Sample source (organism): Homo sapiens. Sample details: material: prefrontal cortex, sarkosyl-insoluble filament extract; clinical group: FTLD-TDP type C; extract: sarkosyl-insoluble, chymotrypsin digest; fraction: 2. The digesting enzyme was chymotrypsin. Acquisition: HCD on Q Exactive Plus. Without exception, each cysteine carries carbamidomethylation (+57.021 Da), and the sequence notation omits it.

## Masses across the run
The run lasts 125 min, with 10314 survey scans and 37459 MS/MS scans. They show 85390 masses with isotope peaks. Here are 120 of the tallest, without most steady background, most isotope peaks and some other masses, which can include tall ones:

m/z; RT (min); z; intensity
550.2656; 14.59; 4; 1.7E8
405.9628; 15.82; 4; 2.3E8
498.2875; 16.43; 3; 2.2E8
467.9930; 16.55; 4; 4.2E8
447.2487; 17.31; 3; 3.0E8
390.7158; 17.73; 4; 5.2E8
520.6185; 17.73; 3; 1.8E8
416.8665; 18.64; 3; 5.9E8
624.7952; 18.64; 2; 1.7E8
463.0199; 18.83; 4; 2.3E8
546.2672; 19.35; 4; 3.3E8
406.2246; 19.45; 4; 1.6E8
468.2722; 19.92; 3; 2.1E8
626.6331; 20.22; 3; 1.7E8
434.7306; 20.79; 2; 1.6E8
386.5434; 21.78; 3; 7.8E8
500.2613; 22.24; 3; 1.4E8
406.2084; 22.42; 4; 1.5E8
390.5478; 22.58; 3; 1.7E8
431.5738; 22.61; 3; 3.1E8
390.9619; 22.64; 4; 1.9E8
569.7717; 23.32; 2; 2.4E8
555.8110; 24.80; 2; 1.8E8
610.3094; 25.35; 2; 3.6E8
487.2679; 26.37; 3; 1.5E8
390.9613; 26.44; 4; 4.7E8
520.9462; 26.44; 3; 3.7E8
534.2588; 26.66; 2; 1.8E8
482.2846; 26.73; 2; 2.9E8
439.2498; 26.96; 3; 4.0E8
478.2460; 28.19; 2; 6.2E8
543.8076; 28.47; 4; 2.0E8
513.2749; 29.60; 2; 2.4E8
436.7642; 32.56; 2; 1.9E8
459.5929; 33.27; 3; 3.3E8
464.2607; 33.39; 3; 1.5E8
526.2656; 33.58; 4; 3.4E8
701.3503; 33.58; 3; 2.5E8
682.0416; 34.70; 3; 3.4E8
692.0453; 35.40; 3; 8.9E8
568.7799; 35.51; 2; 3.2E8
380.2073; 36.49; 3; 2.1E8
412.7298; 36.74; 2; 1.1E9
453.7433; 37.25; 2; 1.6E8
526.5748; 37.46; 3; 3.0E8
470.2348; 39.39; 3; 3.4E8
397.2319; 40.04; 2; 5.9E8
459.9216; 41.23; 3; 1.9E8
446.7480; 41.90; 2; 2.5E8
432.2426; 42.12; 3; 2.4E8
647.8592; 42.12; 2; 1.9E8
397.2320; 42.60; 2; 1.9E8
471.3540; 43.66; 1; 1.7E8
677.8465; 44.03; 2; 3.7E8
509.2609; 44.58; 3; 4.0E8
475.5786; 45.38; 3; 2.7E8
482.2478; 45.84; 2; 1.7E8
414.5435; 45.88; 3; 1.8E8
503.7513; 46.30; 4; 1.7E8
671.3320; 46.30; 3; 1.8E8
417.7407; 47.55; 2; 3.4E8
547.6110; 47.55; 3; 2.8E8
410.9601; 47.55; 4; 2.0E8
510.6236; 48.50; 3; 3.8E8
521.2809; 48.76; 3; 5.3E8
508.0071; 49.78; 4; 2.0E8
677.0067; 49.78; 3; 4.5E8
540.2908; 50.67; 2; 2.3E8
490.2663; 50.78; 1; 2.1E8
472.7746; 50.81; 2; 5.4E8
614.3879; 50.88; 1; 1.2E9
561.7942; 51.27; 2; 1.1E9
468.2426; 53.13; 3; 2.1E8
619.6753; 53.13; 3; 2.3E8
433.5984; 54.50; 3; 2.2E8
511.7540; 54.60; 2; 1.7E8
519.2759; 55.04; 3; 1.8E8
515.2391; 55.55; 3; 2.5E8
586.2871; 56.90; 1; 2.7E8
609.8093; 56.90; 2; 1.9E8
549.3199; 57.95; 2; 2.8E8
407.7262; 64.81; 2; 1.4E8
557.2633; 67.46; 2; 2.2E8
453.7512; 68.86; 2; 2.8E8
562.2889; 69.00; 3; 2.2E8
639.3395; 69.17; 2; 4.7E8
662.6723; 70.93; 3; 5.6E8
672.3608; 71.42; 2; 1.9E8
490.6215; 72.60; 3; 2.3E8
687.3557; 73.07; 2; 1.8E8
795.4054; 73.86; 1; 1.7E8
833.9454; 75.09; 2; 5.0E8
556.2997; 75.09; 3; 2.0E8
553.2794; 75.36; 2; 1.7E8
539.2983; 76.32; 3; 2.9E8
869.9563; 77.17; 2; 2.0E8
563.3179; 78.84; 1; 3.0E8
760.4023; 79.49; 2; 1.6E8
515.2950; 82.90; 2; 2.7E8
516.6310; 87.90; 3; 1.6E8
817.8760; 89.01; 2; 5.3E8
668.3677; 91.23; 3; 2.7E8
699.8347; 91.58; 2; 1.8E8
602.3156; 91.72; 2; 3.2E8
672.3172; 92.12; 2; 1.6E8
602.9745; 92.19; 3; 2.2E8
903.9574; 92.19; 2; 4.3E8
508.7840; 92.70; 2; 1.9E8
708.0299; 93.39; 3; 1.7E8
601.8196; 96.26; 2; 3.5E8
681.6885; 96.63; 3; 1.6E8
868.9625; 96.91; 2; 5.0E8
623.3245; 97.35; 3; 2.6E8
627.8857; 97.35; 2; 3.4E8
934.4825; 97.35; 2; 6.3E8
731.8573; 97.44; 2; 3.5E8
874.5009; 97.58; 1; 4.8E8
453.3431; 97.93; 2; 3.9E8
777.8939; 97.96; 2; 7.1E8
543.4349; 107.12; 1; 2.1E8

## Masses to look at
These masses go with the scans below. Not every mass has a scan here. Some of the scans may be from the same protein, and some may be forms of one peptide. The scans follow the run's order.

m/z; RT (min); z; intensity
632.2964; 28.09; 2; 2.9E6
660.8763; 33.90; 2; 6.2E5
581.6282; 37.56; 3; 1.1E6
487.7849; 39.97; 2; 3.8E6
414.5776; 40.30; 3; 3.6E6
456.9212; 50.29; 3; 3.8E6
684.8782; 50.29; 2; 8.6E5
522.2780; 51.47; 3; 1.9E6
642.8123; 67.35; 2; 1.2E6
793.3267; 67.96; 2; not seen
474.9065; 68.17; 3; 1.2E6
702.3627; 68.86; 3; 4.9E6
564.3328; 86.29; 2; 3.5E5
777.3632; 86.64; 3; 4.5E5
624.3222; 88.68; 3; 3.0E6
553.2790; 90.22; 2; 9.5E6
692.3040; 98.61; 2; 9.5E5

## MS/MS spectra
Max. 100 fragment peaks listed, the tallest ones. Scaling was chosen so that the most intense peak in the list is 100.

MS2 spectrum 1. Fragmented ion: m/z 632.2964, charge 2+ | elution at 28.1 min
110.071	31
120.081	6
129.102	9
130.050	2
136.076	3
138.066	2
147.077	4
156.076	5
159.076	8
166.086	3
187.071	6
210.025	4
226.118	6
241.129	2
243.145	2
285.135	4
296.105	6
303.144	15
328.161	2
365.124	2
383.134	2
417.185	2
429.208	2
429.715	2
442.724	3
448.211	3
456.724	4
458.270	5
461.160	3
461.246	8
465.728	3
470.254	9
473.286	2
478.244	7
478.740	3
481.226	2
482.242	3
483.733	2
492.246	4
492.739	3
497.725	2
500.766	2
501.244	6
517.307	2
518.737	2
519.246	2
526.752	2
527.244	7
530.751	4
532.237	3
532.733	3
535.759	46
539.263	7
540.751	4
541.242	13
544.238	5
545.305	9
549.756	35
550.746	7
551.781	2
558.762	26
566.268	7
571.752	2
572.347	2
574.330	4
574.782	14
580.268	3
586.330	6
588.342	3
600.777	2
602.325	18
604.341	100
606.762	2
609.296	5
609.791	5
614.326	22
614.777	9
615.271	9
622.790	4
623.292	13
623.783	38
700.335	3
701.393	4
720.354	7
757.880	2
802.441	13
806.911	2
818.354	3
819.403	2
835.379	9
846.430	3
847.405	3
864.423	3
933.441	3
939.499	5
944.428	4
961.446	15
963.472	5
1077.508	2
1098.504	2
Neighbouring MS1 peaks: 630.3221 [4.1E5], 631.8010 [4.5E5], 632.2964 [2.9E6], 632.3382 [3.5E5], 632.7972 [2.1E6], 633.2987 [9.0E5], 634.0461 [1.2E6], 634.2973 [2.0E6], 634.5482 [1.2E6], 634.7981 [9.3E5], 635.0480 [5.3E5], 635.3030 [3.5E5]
Marked peaks: y1 166.086, y2 303.144, y3 417.185, y5 720.354, y6 835.379, y7 963.472, y7++ 482.242, y8++ 539.263, y9++ 574.782, b2 187.071, b4 429.208, b5 544.238, b6 700.335, b7 847.405, b8 961.446, b8++ 481.226, b9 1098.504, b9++ 549.756, y2-H2O 285.135, y6-NH3 818.354, y8-NH3++ 530.751, y9-NH3++ 566.268, b8-NH3 944.428, b9-H2O++ 540.751, b9-NH3++ 541.242, a2 159.076, a7 819.403, prec-H2O++ 623.292, prec-NH3++ 623.783, imm H 110.071, imm F 120.081
Likeliest peptide: DANKDRFNHF
Confidence: very strong, 99%
Lower-ranked matches: none
Likely co-fragmented peptide: CYHTEVQRGL (2+), giving b3 461.160, y5 572.347, y6 701.393, y7 802.441, y8 939.499

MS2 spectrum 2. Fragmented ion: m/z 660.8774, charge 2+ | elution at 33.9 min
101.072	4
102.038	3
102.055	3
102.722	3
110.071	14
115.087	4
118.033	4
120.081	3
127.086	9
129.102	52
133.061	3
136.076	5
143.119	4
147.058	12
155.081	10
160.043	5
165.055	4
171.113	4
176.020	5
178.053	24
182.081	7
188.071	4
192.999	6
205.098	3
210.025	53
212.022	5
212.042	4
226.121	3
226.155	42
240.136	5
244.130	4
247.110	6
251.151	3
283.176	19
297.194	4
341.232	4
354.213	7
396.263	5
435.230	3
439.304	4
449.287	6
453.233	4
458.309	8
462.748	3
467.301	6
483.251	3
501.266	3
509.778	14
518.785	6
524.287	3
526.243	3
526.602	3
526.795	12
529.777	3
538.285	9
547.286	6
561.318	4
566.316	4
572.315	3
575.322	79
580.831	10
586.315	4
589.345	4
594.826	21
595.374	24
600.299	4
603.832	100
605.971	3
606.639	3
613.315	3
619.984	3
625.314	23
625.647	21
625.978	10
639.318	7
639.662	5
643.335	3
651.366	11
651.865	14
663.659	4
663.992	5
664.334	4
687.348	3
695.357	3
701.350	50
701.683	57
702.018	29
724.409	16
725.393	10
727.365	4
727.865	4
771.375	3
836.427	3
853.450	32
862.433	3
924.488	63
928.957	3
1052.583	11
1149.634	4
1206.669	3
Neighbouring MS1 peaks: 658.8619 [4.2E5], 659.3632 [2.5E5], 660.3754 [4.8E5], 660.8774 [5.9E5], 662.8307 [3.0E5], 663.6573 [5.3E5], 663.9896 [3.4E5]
Marked peaks: y4 458.309, y5 595.374, y6 724.409, y7 853.450, y8 924.488, y8++ 462.748, y9 1052.583, y9++ 526.795, y10 1149.634, y10++ 575.322, y11 1206.669, y11++ 603.832, b2 171.113, b4 396.263, b5 467.301, b7 725.393, b8 862.433, b9++ 509.778, b10++ 538.285, b11++ 594.826, y7-NH3 836.427, y10-H2O++ 566.316, b5-H2O 449.287, b9-NH3++ 501.266, b10-NH3++ 529.777, b11-NH3++ 586.315, a2 143.119, a5 439.304, prec-H2O++ 651.366, prec-NH3++ 651.865, internal GP-CO 127.086, internal GP 155.081, internal PK 226.155, internal GPK 283.176, internal PKA 297.194, internal GPKA 354.213, imm E 102.055, imm H 110.071
Likeliest peptide: IGPKAEEHRGLL selected as M+1
Confidence: very strong, 99%
Lower-ranked matches: none

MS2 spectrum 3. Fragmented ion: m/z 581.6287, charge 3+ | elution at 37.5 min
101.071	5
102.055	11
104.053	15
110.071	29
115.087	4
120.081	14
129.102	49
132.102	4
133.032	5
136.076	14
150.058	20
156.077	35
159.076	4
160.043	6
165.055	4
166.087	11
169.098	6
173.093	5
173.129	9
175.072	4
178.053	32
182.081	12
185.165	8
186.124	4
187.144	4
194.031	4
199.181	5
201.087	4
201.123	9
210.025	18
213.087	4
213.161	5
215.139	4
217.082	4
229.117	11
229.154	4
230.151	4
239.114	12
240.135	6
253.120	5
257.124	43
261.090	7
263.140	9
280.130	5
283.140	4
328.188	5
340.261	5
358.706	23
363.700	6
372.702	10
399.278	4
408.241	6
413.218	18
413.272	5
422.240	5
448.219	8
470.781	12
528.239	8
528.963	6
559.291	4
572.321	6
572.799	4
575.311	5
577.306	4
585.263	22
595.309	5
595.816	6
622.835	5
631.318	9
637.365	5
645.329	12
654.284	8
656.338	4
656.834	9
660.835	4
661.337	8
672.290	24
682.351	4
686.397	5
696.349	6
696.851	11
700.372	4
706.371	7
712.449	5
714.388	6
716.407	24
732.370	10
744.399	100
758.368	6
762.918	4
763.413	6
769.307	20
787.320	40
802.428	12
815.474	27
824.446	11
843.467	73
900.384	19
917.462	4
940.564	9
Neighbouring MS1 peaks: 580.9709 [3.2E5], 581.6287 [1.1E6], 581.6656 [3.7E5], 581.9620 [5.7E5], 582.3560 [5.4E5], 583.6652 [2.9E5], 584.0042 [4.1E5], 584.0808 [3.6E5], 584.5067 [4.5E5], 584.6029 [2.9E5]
Marked peaks: y1 156.077, y2 257.124, y4 413.218, y5 528.239, y6 585.263, y7 672.290, y8 787.320, b2 159.076, b7 631.318, b8 744.399, b8++ 372.702, b9 843.467, b9++ 422.240, y2-H2O 239.114, y7-H2O 654.284, y8-H2O 769.307, b8-H2O++ 363.700, b14-H2O++ 656.834, a8 716.407, a9 815.474, internal VT-CO 173.129, internal IV-CO 185.165, internal VT 201.123, internal IV 213.161, internal LD 229.117, internal VLD 328.188, imm H 110.071
Likeliest peptide: ASGRTTGIVLDSGDGVTH
Confidence: strong, 85%
Lower-ranked matches: other, very weak, 15%

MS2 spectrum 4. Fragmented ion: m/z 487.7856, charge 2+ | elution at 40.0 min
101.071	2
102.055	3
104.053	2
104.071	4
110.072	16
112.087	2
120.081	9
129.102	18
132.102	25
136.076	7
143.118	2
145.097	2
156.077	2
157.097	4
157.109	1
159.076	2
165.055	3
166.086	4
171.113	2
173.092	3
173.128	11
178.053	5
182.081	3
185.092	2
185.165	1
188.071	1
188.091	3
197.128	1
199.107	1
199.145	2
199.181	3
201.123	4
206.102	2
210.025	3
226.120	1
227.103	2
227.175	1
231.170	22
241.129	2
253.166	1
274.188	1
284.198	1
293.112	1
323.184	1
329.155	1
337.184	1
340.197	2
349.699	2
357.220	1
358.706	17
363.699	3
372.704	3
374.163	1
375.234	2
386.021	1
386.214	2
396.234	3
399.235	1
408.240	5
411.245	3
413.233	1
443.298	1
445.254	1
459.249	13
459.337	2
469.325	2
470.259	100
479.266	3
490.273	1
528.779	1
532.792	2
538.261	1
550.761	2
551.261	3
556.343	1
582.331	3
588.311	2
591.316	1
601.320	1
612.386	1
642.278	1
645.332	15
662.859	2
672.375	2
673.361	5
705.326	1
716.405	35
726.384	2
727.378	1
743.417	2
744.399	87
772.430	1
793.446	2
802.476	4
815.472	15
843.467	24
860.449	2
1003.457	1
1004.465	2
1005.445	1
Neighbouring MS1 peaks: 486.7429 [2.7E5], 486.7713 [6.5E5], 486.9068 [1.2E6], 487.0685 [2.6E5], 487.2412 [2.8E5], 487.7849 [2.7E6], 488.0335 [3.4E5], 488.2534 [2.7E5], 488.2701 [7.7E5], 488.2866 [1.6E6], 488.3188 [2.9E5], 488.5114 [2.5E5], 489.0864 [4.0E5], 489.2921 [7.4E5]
Marked peaks: y1 132.102, y2 231.170, y8 802.476, b2 173.092, b4 386.214, b6 588.311, b7 645.332, b8 744.399, b8++ 372.704, b9 843.467, b8-H2O 726.384, b8-NH3 727.378, b8-H2O++ 363.699, b9-H2O++ 413.233, a2 145.097, a8 716.405, a9 815.472, imm R-NH3 112.087
Likeliest peptide: ATGRTTGVVL
Confidence: strong, 95%
Lower-ranked matches: none

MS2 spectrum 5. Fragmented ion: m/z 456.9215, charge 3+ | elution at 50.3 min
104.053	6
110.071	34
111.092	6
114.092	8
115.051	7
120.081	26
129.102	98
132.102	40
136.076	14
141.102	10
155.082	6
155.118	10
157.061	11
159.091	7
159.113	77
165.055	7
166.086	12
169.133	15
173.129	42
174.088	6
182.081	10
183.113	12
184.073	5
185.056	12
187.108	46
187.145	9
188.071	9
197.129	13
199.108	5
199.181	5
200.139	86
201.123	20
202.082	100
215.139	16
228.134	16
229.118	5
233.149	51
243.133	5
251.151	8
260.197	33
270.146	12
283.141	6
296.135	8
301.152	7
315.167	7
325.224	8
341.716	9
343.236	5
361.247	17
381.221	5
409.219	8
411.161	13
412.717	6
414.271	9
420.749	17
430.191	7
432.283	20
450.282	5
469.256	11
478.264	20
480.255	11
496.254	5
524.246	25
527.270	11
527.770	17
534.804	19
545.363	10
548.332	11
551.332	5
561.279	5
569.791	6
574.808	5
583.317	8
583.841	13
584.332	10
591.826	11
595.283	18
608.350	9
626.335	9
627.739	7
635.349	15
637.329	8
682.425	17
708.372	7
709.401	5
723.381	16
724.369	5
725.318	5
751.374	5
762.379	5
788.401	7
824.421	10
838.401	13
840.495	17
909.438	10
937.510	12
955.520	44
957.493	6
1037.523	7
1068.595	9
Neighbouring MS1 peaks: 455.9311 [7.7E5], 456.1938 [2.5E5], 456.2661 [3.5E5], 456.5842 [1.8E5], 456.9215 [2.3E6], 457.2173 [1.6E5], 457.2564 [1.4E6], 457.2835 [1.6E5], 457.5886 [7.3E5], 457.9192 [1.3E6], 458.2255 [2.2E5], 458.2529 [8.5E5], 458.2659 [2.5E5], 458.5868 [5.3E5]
Marked peaks: y1 132.102, y2 233.149, y3 361.247, y4 432.283, y5 545.363, y6 682.425, y6++ 341.716, y8 840.495, y8++ 420.749, y9 955.520, y9++ 478.264, y10 1068.595, y10++ 534.804, y11++ 591.826, y12++ 635.349, b2 187.108, b3 301.152, y1-H2O 114.092, y2-H2O 215.139, y3-H2O 343.236, y4-H2O 414.271, y9-H2O 937.510, y9-H2O++ 469.256, y11-NH3++ 583.317, y12-H2O++ 626.335, b3-H2O 283.141, a2 159.113, internal GTH 296.135, internal SNI 315.167, internal GTHI 409.219, internal DGTH 411.161, internal SNID 430.191, internal HIAK 450.282, imm H 110.071
Likeliest peptide: VSNIDGTHIAKTL
Confidence: very strong, 99%
Lower-ranked matches: none

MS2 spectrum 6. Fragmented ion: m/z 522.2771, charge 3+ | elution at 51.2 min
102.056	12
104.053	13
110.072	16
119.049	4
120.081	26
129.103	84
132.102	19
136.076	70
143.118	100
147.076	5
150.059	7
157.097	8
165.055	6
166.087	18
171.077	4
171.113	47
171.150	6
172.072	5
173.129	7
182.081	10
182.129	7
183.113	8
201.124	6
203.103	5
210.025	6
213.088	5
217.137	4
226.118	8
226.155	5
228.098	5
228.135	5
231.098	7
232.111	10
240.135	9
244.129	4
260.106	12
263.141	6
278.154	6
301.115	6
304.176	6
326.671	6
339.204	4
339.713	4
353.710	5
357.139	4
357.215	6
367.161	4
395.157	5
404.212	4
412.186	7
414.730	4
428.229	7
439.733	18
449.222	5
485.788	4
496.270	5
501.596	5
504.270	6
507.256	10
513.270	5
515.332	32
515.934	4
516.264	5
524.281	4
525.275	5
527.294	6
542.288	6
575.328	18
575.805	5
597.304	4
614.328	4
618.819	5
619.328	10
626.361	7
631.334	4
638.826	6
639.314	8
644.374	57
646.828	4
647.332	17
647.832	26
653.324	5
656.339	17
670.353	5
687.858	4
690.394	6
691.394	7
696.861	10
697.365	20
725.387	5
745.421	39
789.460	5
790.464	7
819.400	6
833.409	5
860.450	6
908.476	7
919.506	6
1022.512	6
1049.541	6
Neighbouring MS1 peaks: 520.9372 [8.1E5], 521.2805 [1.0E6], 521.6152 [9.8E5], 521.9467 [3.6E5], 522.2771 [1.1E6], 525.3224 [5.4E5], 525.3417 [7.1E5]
Marked peaks: y1 132.102, y5 515.332, y6 644.374, y7 745.421, y8 908.476, y13++ 725.387, b2 172.072, b3 301.115, b5 542.288, b6 656.339, b7 819.400, y6-H2O 626.361, b4-NH3 412.186, b5-H2O 524.281, b5-NH3 525.275, b5-NH3++ 263.141, b6-NH3 639.314, prec-H2O+++ 515.934, prec-NH3+++ 516.264, imm E 102.056, imm Y 136.076
Likeliest peptide: NGEKINYTEGRAVL selected as M+1
Confidence: very strong, 99%
Lower-ranked matches: none

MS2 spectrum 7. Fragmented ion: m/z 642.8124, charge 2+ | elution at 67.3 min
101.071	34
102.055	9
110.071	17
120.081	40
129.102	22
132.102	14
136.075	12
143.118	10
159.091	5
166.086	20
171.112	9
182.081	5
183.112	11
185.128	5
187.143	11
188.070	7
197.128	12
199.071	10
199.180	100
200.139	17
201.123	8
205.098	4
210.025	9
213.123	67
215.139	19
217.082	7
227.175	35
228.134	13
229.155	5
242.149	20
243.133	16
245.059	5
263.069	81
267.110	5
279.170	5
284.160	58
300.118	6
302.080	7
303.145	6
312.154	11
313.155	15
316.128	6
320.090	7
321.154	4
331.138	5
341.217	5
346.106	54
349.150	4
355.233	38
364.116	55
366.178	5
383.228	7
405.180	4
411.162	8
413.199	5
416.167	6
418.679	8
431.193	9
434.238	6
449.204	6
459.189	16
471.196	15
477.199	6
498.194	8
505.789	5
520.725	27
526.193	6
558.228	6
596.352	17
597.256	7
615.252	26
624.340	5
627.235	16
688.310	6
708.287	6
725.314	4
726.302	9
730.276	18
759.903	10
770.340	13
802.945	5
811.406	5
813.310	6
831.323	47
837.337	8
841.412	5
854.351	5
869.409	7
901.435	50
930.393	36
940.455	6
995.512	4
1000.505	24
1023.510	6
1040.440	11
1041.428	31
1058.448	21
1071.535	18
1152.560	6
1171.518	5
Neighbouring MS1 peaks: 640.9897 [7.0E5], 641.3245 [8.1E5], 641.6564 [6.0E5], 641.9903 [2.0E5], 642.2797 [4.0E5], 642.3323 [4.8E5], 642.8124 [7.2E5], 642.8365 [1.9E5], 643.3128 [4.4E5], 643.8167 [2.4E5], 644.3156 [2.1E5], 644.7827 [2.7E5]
Marked peaks: y1 205.098, y3 471.196, y4 558.228, y5 615.252, y6 730.276, y7 831.323, y7++ 416.167, y8 930.393, y9 1058.448, b2 227.175, b3 355.233, y2-H2O 316.128, y7-H2O 813.310, y9-H2O 1040.440, y9-NH3 1041.428, y9-H2O++ 520.725, a2 199.180, internal IQV 341.217, internal GSHE 411.162, imm Q 101.071, imm E 102.055, imm H 110.071, imm W 159.091
Likeliest peptide: IIQVTDGSHEW
Confidence: very strong, 99%
Lower-ranked matches: none

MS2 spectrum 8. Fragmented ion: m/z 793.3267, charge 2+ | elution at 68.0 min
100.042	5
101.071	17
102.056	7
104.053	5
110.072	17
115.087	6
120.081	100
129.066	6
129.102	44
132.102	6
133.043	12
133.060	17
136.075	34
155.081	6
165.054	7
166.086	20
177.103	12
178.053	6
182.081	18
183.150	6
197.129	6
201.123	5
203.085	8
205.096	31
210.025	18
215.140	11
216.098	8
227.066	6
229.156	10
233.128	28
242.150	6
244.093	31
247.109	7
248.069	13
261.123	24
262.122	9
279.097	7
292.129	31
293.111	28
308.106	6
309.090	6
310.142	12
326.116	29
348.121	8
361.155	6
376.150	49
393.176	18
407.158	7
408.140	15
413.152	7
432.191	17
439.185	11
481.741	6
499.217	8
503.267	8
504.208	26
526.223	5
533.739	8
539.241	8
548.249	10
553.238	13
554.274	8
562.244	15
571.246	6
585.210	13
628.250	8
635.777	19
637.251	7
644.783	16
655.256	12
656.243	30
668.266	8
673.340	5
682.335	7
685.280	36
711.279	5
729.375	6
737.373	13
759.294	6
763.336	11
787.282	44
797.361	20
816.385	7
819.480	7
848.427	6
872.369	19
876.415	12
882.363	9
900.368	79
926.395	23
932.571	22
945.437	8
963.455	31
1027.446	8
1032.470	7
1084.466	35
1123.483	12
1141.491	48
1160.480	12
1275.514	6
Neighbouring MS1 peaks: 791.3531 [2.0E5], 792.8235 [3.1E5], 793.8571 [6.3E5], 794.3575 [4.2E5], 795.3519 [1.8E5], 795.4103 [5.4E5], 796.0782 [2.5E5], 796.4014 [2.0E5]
Marked peaks: y1 182.081, y2 310.142, y5 685.280, b5 585.210, b6 656.243, b7 787.282, b8 900.368, b9++ 499.217, b10 1160.480, b11 1275.514, y2-H2O 292.129, y2-NH3 293.111, y3-H2O 407.158, y3-NH3 408.140, y5-NH3 668.266, b8-H2O 882.363, a6 628.250, a7 759.294, a8 872.369, internal PYD 376.150, internal PYDQ 504.208, imm Q 101.071, imm E 102.056, imm M 104.053, imm H 110.072, imm C(cam) 133.043, imm Y 136.075
Likeliest peptide: GCETHAMLPYDQY selected as M+1
Confidence: very strong, 99%
Lower-ranked matches: none

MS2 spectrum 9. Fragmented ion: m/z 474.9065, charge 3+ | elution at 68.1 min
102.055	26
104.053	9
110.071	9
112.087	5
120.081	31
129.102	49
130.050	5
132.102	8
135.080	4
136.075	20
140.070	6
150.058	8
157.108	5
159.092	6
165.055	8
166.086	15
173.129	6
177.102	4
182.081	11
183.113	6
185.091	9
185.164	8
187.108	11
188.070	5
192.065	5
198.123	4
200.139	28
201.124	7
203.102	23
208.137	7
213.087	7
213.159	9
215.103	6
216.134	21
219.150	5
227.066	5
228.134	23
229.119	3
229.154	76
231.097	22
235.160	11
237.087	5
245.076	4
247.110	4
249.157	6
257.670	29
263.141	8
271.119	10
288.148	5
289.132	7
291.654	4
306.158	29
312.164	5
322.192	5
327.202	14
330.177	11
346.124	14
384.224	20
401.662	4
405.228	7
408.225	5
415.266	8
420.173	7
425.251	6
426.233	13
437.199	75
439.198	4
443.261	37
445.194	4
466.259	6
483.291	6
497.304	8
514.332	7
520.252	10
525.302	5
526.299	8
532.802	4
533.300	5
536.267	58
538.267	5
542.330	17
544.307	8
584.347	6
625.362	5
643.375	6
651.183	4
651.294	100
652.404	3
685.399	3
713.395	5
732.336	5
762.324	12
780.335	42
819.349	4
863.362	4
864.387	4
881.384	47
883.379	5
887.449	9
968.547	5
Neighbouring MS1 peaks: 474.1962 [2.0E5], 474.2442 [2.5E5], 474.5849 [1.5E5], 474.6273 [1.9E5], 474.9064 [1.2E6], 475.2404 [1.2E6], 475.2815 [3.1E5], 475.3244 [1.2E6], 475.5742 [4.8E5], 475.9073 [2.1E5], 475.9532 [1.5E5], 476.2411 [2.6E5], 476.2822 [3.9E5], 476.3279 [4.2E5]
Marked peaks: y1 150.058, y2 306.158, y3 437.199, y4 536.267, y5 651.294, y6 780.335, y7 881.384, b2 216.134, b3 330.177, b4 443.261, b5 542.330, b6 643.375, b6++ 322.192, b8 887.449, y2-H2O 288.148, y2-NH3 289.132, y3-NH3 420.173, y6-H2O 762.324, y9-H2O++ 538.267, b2-H2O 198.123, b3-H2O 312.164, b4-H2O 425.251, b4-NH3 426.233, b5-NH3 525.302, b6-H2O 625.362, a4 415.266, a5 514.332, internal VT-CO 173.129, internal VT-H2O 183.113, internal LV-CO 185.164, internal DV-CO 187.108, internal NL-CO 200.139, internal VT 201.124, internal TE-CO 203.102, internal TE-H2O 213.087, internal LV 213.159, internal DV 215.103, internal ED-H2O 227.066, internal NL 228.134, internal TE 231.097, internal ED 245.076, internal NLV 327.202, internal TED 346.124, internal VTED 445.194, imm E 102.055, imm M 104.053, imm R-NH3 112.087
Likeliest peptide: SKNLVTEDVMRM
Confidence: very strong, 98%
Lower-ranked matches: none

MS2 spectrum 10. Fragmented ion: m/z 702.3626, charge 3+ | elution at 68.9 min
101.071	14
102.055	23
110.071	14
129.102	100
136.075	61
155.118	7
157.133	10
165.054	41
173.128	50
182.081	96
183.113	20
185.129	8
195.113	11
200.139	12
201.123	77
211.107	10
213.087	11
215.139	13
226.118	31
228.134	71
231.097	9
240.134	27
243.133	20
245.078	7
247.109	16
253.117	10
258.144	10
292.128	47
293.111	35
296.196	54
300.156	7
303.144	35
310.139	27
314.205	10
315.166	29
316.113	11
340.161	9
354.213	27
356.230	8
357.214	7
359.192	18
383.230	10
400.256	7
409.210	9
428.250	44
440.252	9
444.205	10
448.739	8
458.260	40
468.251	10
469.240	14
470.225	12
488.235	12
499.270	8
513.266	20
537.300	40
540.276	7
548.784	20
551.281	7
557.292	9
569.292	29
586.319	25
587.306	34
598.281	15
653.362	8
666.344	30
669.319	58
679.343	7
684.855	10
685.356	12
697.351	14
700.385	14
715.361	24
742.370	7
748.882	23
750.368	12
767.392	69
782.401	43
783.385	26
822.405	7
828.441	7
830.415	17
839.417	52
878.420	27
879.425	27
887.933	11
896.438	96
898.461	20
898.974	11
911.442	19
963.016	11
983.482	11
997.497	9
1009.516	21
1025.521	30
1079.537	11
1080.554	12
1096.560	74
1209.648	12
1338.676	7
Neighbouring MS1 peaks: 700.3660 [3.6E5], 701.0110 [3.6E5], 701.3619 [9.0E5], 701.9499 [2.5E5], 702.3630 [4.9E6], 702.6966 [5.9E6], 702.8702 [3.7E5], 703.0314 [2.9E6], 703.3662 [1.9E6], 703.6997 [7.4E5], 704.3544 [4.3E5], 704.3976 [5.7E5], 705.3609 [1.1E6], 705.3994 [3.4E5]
Marked peaks: y1 182.081, y2 310.139, y3 409.210, y4 537.300, y5 666.344, y6 767.392, y7 896.438, y8 1009.516, y9 1080.554, y14++ 839.417, b2 201.123, b3 314.205, b4 428.250, b6 653.362, b8++ 448.739, b9 1025.521, b9++ 513.266, b10 1096.560, b10++ 548.784, b11 1209.648, b12 1338.676, b16++ 898.461, y2-H2O 292.128, y2-NH3 293.111, y6-NH3 750.368, y7-H2O 878.420, y14-H2O++ 830.415, y15-NH3++ 887.933, b2-H2O 183.113, b3-H2O 296.196, b10-NH3 1079.537, b10-NH3++ 540.276, a2 173.128, a4 400.256, internal AL-CO 157.133, internal AL 185.129, internal IN-CO 200.139, internal ET-H2O 213.087, internal LE-CO 215.139, internal PQ 226.118, internal IN 228.134, internal ET 231.097, internal EK-H2O 240.134, internal LE 243.133, internal DE 245.078, internal EK 258.144, internal SIN 315.166, internal DEA 316.113, internal NPQ 340.161, internal PQK 354.213, internal KVQ 356.230, internal EKV 357.214, internal TEK 359.192, internal KDEA 444.205, internal TEKV 458.260, internal PQKD 469.240, internal ETEK 488.235, internal PQKDE 598.281, internal PQKDEA 669.319, imm Q 101.071, imm E 102.055, imm Y 136.075, y7-H2O M+1 879.425
Likeliest peptide: LSINPQKDEALETEKVQY
Confidence: very strong, 99%
Lower-ranked matches: none

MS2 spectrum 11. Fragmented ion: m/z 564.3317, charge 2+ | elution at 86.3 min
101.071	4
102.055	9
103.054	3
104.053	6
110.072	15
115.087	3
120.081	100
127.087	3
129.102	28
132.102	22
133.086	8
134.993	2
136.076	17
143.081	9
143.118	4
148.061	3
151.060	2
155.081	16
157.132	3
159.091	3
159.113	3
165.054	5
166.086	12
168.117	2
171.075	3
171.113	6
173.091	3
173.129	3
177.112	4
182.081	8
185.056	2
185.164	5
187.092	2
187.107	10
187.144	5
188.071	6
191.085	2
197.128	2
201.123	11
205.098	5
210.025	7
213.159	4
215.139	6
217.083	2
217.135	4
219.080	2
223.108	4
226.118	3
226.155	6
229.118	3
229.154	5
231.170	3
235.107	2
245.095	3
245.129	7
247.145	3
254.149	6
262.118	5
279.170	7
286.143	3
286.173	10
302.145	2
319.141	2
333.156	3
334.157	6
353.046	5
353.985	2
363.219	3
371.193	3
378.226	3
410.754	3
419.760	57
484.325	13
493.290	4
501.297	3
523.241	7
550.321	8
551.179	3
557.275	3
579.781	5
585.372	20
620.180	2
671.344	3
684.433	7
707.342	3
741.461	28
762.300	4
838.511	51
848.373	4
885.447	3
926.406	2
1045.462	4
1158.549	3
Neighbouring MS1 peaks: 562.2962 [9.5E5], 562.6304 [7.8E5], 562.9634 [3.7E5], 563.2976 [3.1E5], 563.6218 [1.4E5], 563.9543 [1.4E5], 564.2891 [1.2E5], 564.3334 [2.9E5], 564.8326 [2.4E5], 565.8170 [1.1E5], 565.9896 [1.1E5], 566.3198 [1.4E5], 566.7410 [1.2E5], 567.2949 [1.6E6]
Marked peaks: y1 132.102, y2 231.170, y4 484.325, y5 585.372, y6 684.433, y7 741.461, y8 838.511, y8++ 419.760, y9++ 493.290, b2 143.081, y2-H2O 213.159, y8-H2O++ 410.754, a2 115.087, internal PG-CO 127.087, internal PG 155.081, internal VT-CO 173.129, internal VT 201.123, internal FP-CO 217.135, internal FP 245.129, internal PGV 254.149, imm F 120.081
Likeliest peptide: AAFPGVTPRVL
Confidence: very strong, 99%
Lower-ranked matches: none

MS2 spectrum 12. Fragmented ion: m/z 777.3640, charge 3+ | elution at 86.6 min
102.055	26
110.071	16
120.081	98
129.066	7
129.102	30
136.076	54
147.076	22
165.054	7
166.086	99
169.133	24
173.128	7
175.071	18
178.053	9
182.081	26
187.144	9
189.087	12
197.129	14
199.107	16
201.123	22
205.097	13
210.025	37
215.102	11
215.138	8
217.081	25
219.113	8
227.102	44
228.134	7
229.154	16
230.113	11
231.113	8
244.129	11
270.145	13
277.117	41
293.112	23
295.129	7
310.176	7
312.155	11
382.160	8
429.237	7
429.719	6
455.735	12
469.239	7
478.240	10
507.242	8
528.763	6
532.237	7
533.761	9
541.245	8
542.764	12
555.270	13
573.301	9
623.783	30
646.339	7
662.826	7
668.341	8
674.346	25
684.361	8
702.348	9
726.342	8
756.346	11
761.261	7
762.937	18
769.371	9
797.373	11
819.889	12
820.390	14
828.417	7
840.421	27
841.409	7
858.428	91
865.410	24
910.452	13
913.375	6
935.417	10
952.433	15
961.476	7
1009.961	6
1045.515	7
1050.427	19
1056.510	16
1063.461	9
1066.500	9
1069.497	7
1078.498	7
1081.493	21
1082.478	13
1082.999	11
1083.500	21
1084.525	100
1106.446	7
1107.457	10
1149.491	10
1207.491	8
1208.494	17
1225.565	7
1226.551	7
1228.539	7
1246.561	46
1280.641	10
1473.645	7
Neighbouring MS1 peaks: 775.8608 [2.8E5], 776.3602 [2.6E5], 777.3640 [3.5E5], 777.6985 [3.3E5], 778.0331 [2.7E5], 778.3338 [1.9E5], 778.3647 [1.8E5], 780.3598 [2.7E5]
Marked peaks: y1 166.086, y2 295.129, y3 382.160, y7 935.417, y8 1050.427, y9 1149.491, y10 1246.561, y10++ 623.783, y18++ 1078.498, b2 175.071, b5 573.301, b6 674.346, b8 858.428, b8++ 429.719, b9++ 478.240, b10 1084.525, b10++ 542.764, b12 1280.641, b15++ 819.889, b19++ 1082.999, y2-H2O 277.117, y10-H2O 1228.539, y18-H2O++ 1069.497, b3-H2O 270.145, b8-H2O 840.421, b8-NH3 841.409, b9-H2O++ 469.239, b10-H2O 1066.500, b10-H2O++ 533.761, b18-NH3++ 1009.961, a2 147.076, internal PV-CO 169.133, internal SL-CO 173.128, internal SE-CO 189.087, internal PV 197.129, internal TP 199.107, internal SL 201.123, internal VD 215.102, internal SE 217.081, internal PE 227.102, internal DK 244.129, internal PVD 312.155, internal PVDKDF 702.348, imm E 102.055, imm F 120.081, imm Y 136.076, b15++ M+1 820.390, b19++ M+1 1083.500
Likeliest peptide: SSLERTPSPEPVDKDFYSEF
Confidence: very strong, 99%
Lower-ranked matches: none

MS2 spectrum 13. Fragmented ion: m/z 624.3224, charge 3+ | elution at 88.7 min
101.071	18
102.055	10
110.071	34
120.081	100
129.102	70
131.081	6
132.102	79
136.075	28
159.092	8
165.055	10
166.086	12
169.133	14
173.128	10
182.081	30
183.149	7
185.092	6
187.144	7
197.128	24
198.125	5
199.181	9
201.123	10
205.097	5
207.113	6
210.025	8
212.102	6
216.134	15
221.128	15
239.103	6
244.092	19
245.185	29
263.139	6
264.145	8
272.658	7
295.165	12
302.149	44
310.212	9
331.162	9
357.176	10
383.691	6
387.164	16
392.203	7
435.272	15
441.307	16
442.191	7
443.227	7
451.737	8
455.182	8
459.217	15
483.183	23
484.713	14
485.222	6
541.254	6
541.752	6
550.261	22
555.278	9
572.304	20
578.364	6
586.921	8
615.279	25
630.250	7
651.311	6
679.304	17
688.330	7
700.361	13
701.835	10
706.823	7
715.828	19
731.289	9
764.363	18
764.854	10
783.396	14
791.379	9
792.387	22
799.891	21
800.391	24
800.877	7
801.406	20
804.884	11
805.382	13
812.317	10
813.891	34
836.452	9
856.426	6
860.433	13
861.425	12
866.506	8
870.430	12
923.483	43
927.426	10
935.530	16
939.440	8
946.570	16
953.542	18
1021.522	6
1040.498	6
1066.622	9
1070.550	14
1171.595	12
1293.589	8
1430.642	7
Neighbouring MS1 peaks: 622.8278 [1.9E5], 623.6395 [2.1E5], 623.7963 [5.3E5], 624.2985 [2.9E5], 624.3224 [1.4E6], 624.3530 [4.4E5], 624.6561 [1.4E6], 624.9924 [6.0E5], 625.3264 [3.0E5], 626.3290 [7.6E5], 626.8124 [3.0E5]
Marked peaks: y1 132.102, y2 245.185, y4 441.307, y5 578.364, y7 836.452, y8 923.483, y9 1070.550, y10 1171.595, b2 216.134, b3 331.162, b3++ 166.086, b4 459.217, b5 572.304, b6 700.361, b7 801.406, b11 1293.589, b12 1430.642, b12++ 715.828, b13++ 764.363, b14++ 813.891, b15++ 870.430, b2-H2O 198.125, b4-NH3 442.191, b5-NH3 555.278, b7-H2O 783.396, b7-H2O++ 392.203, b12-H2O++ 706.823, b14-H2O++ 804.884, b14-NH3++ 805.382, b15-H2O++ 861.425, internal PV-CO 169.133, internal PV 197.128, internal DQ 244.092, internal PVL 310.212, internal DQL 357.176, internal SEEH 483.183, imm Q 101.071, imm E 102.055, imm H 110.071, imm F 120.081
Likeliest peptide: SKDQLQTFSEEHPVLL
Confidence: very strong, 99%
Lower-ranked matches: none

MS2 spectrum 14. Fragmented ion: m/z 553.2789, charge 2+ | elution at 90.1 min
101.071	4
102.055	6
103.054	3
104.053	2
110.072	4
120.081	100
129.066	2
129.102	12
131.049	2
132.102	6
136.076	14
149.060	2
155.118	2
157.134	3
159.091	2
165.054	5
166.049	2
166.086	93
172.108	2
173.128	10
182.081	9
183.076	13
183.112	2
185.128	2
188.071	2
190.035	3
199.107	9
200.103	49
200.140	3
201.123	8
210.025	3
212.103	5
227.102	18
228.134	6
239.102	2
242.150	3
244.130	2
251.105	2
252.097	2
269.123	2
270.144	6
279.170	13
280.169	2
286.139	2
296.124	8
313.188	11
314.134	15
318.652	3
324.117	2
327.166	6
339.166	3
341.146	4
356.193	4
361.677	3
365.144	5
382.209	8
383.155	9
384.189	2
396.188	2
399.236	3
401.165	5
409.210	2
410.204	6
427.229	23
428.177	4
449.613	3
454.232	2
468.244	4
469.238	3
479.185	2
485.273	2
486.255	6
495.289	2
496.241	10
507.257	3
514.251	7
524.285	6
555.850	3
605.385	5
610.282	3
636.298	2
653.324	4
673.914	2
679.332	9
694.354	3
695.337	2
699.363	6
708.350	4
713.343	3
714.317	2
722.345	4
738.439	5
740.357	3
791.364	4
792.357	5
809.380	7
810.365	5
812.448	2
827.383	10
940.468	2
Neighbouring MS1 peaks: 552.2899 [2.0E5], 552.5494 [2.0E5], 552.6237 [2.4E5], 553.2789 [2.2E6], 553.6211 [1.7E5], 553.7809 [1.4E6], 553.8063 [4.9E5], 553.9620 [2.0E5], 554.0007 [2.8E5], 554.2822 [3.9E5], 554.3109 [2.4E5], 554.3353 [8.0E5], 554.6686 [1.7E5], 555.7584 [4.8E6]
Marked peaks: y1 166.086, y2 279.170, y6 679.332, b2 200.103, b3 313.188, b4 427.229, b5 524.285, b6 653.324, b7 740.357, b8 827.383, b9 940.468, b2-NH3 183.076, b4-NH3 410.204, b5-NH3 507.257, b6-NH3 636.298, b7-H2O 722.345, b8-H2O 809.380, b8-NH3 810.365, a2 172.108, a4 399.236, internal SL-CO 173.128, internal SL-H2O 183.112, internal PE-CO 199.107, internal LN-CO 200.140, internal SL 201.123, internal NP 212.103, internal PE 227.102, internal LN 228.134, internal QL 242.150, internal PES-H2O 296.124, internal PES 314.134, internal NPE 341.146, internal QLN 356.193, internal PESS 401.165, internal NPES 428.177, internal LNPE 454.232, internal PESSL 514.251, imm Q 101.071, imm E 102.055, imm F 120.081
Likeliest peptide: AQLNPESSLF
Confidence: very strong, 99%
Lower-ranked matches: none

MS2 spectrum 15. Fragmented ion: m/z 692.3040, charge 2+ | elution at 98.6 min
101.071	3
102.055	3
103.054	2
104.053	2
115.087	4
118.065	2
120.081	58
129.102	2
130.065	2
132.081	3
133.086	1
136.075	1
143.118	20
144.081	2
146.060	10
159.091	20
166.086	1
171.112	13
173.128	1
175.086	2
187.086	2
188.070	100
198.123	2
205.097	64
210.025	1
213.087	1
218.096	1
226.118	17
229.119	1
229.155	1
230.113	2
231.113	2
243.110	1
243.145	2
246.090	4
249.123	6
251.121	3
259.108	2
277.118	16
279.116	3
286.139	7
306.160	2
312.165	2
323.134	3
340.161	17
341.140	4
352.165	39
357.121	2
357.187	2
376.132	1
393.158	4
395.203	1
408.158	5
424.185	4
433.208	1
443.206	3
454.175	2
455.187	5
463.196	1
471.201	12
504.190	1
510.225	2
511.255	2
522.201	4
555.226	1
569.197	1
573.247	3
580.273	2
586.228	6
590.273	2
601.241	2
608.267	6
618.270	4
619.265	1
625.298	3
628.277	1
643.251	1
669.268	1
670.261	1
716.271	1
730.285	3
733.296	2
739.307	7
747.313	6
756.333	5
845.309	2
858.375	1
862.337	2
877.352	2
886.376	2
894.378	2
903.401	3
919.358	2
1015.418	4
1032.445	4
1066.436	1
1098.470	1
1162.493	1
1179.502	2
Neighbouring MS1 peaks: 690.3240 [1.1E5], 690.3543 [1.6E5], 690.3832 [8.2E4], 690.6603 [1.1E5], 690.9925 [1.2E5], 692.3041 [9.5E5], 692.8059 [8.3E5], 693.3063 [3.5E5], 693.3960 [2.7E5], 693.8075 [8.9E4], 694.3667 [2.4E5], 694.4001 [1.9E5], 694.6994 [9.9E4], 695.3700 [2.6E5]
Marked peaks: y1 205.097, y2 352.165, y4 628.277, y8 1098.470, b2 171.112, b3 286.139, b5 511.255, b6 625.298, b7 756.333, b8 903.401, b9 1032.445, b10 1179.502, y1-H2O 187.086, y3-H2O 463.196, b6-NH3 608.267, b7-NH3 739.307, b8-NH3 886.376, b9-NH3 1015.418, b10-NH3 1162.493, a2 143.118, internal PQ-CO 198.123, internal DP 213.087, internal NM-CO 218.096, internal PQ 226.118, internal ID 229.119, internal QN 243.110, internal NM 246.090, internal FE-CO 249.123, internal MF-CO 251.121, internal FE-H2O 259.108, internal FE 277.118, internal MF 279.116, internal PQN 340.161, internal NMF 393.158, internal MFE 408.158, internal FEF 424.185, internal DPQN 455.187, internal PQNM 471.201, internal NMFE 522.201, internal MFEF 555.226, internal PQNMF 618.270, internal PQNMFE 747.313, imm Q 101.071, imm E 102.055, imm M 104.053, imm F 120.081, imm W 159.091
Likeliest peptide: GIDPQNMFEFW
Confidence: very strong, 99%
Lower-ranked matches: none

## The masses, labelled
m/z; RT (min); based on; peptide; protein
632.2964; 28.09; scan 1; DANKDRFNHF; GPI
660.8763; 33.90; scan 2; IGPKAEEHRGLL selected as M+1; ACTR1B (or a close relative)
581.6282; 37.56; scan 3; ASGRTTGIVLDSGDGVTH; -
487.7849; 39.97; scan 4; ATGRTTGVVL; ACTR1B (or a close relative)
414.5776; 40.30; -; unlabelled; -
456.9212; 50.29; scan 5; VSNIDGTHIAKTL; GPI
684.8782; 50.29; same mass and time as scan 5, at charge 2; VSNIDGTHIAKTL; GPI
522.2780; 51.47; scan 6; NGEKINYTEGRAVL selected as M+1; GPI
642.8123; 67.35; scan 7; IIQVTDGSHEW; NISCH
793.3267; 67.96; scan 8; GCETHAMLPYDQY selected as M+1; GPI
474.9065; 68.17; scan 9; SKNLVTEDVMRM; GPI
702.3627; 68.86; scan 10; LSINPQKDEALETEKVQY; ACTR1B
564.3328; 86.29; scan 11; AAFPGVTPRVL; NISCH
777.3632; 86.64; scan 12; SSLERTPSPEPVDKDFYSEF; NISCH
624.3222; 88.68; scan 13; SKDQLQTFSEEHPVLL; ACTR1B (or a close relative)
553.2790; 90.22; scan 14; AQLNPESSLF; GPI
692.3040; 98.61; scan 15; GIDPQNMFEFW; GPI

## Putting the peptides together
- Scans 1, 5, 6, 8, 9, 14 and 15: 7 peptides of Glucose-6-phosphate isomerase (GPI, P06744). These scans cover residues 31-40, 56-67, 86-99, 184-206, 257-267 and 332-344 of its 558 residues.
- Scans 2, 4, 10 and 13: 4 peptides of Beta-centractin (ACTR1B, P42025). These scans cover residues 58-69, 95-110, 149-158 and 224-241 of its 376 residues. 3 of the peptides could also come from a close relative.
- Scans 7, 11 and 12: 3 peptides of Nischarin (NISCH, Q9Y2I1). These scans cover residues 34-44, 101-111 and 1277-1296 of its 1504 residues.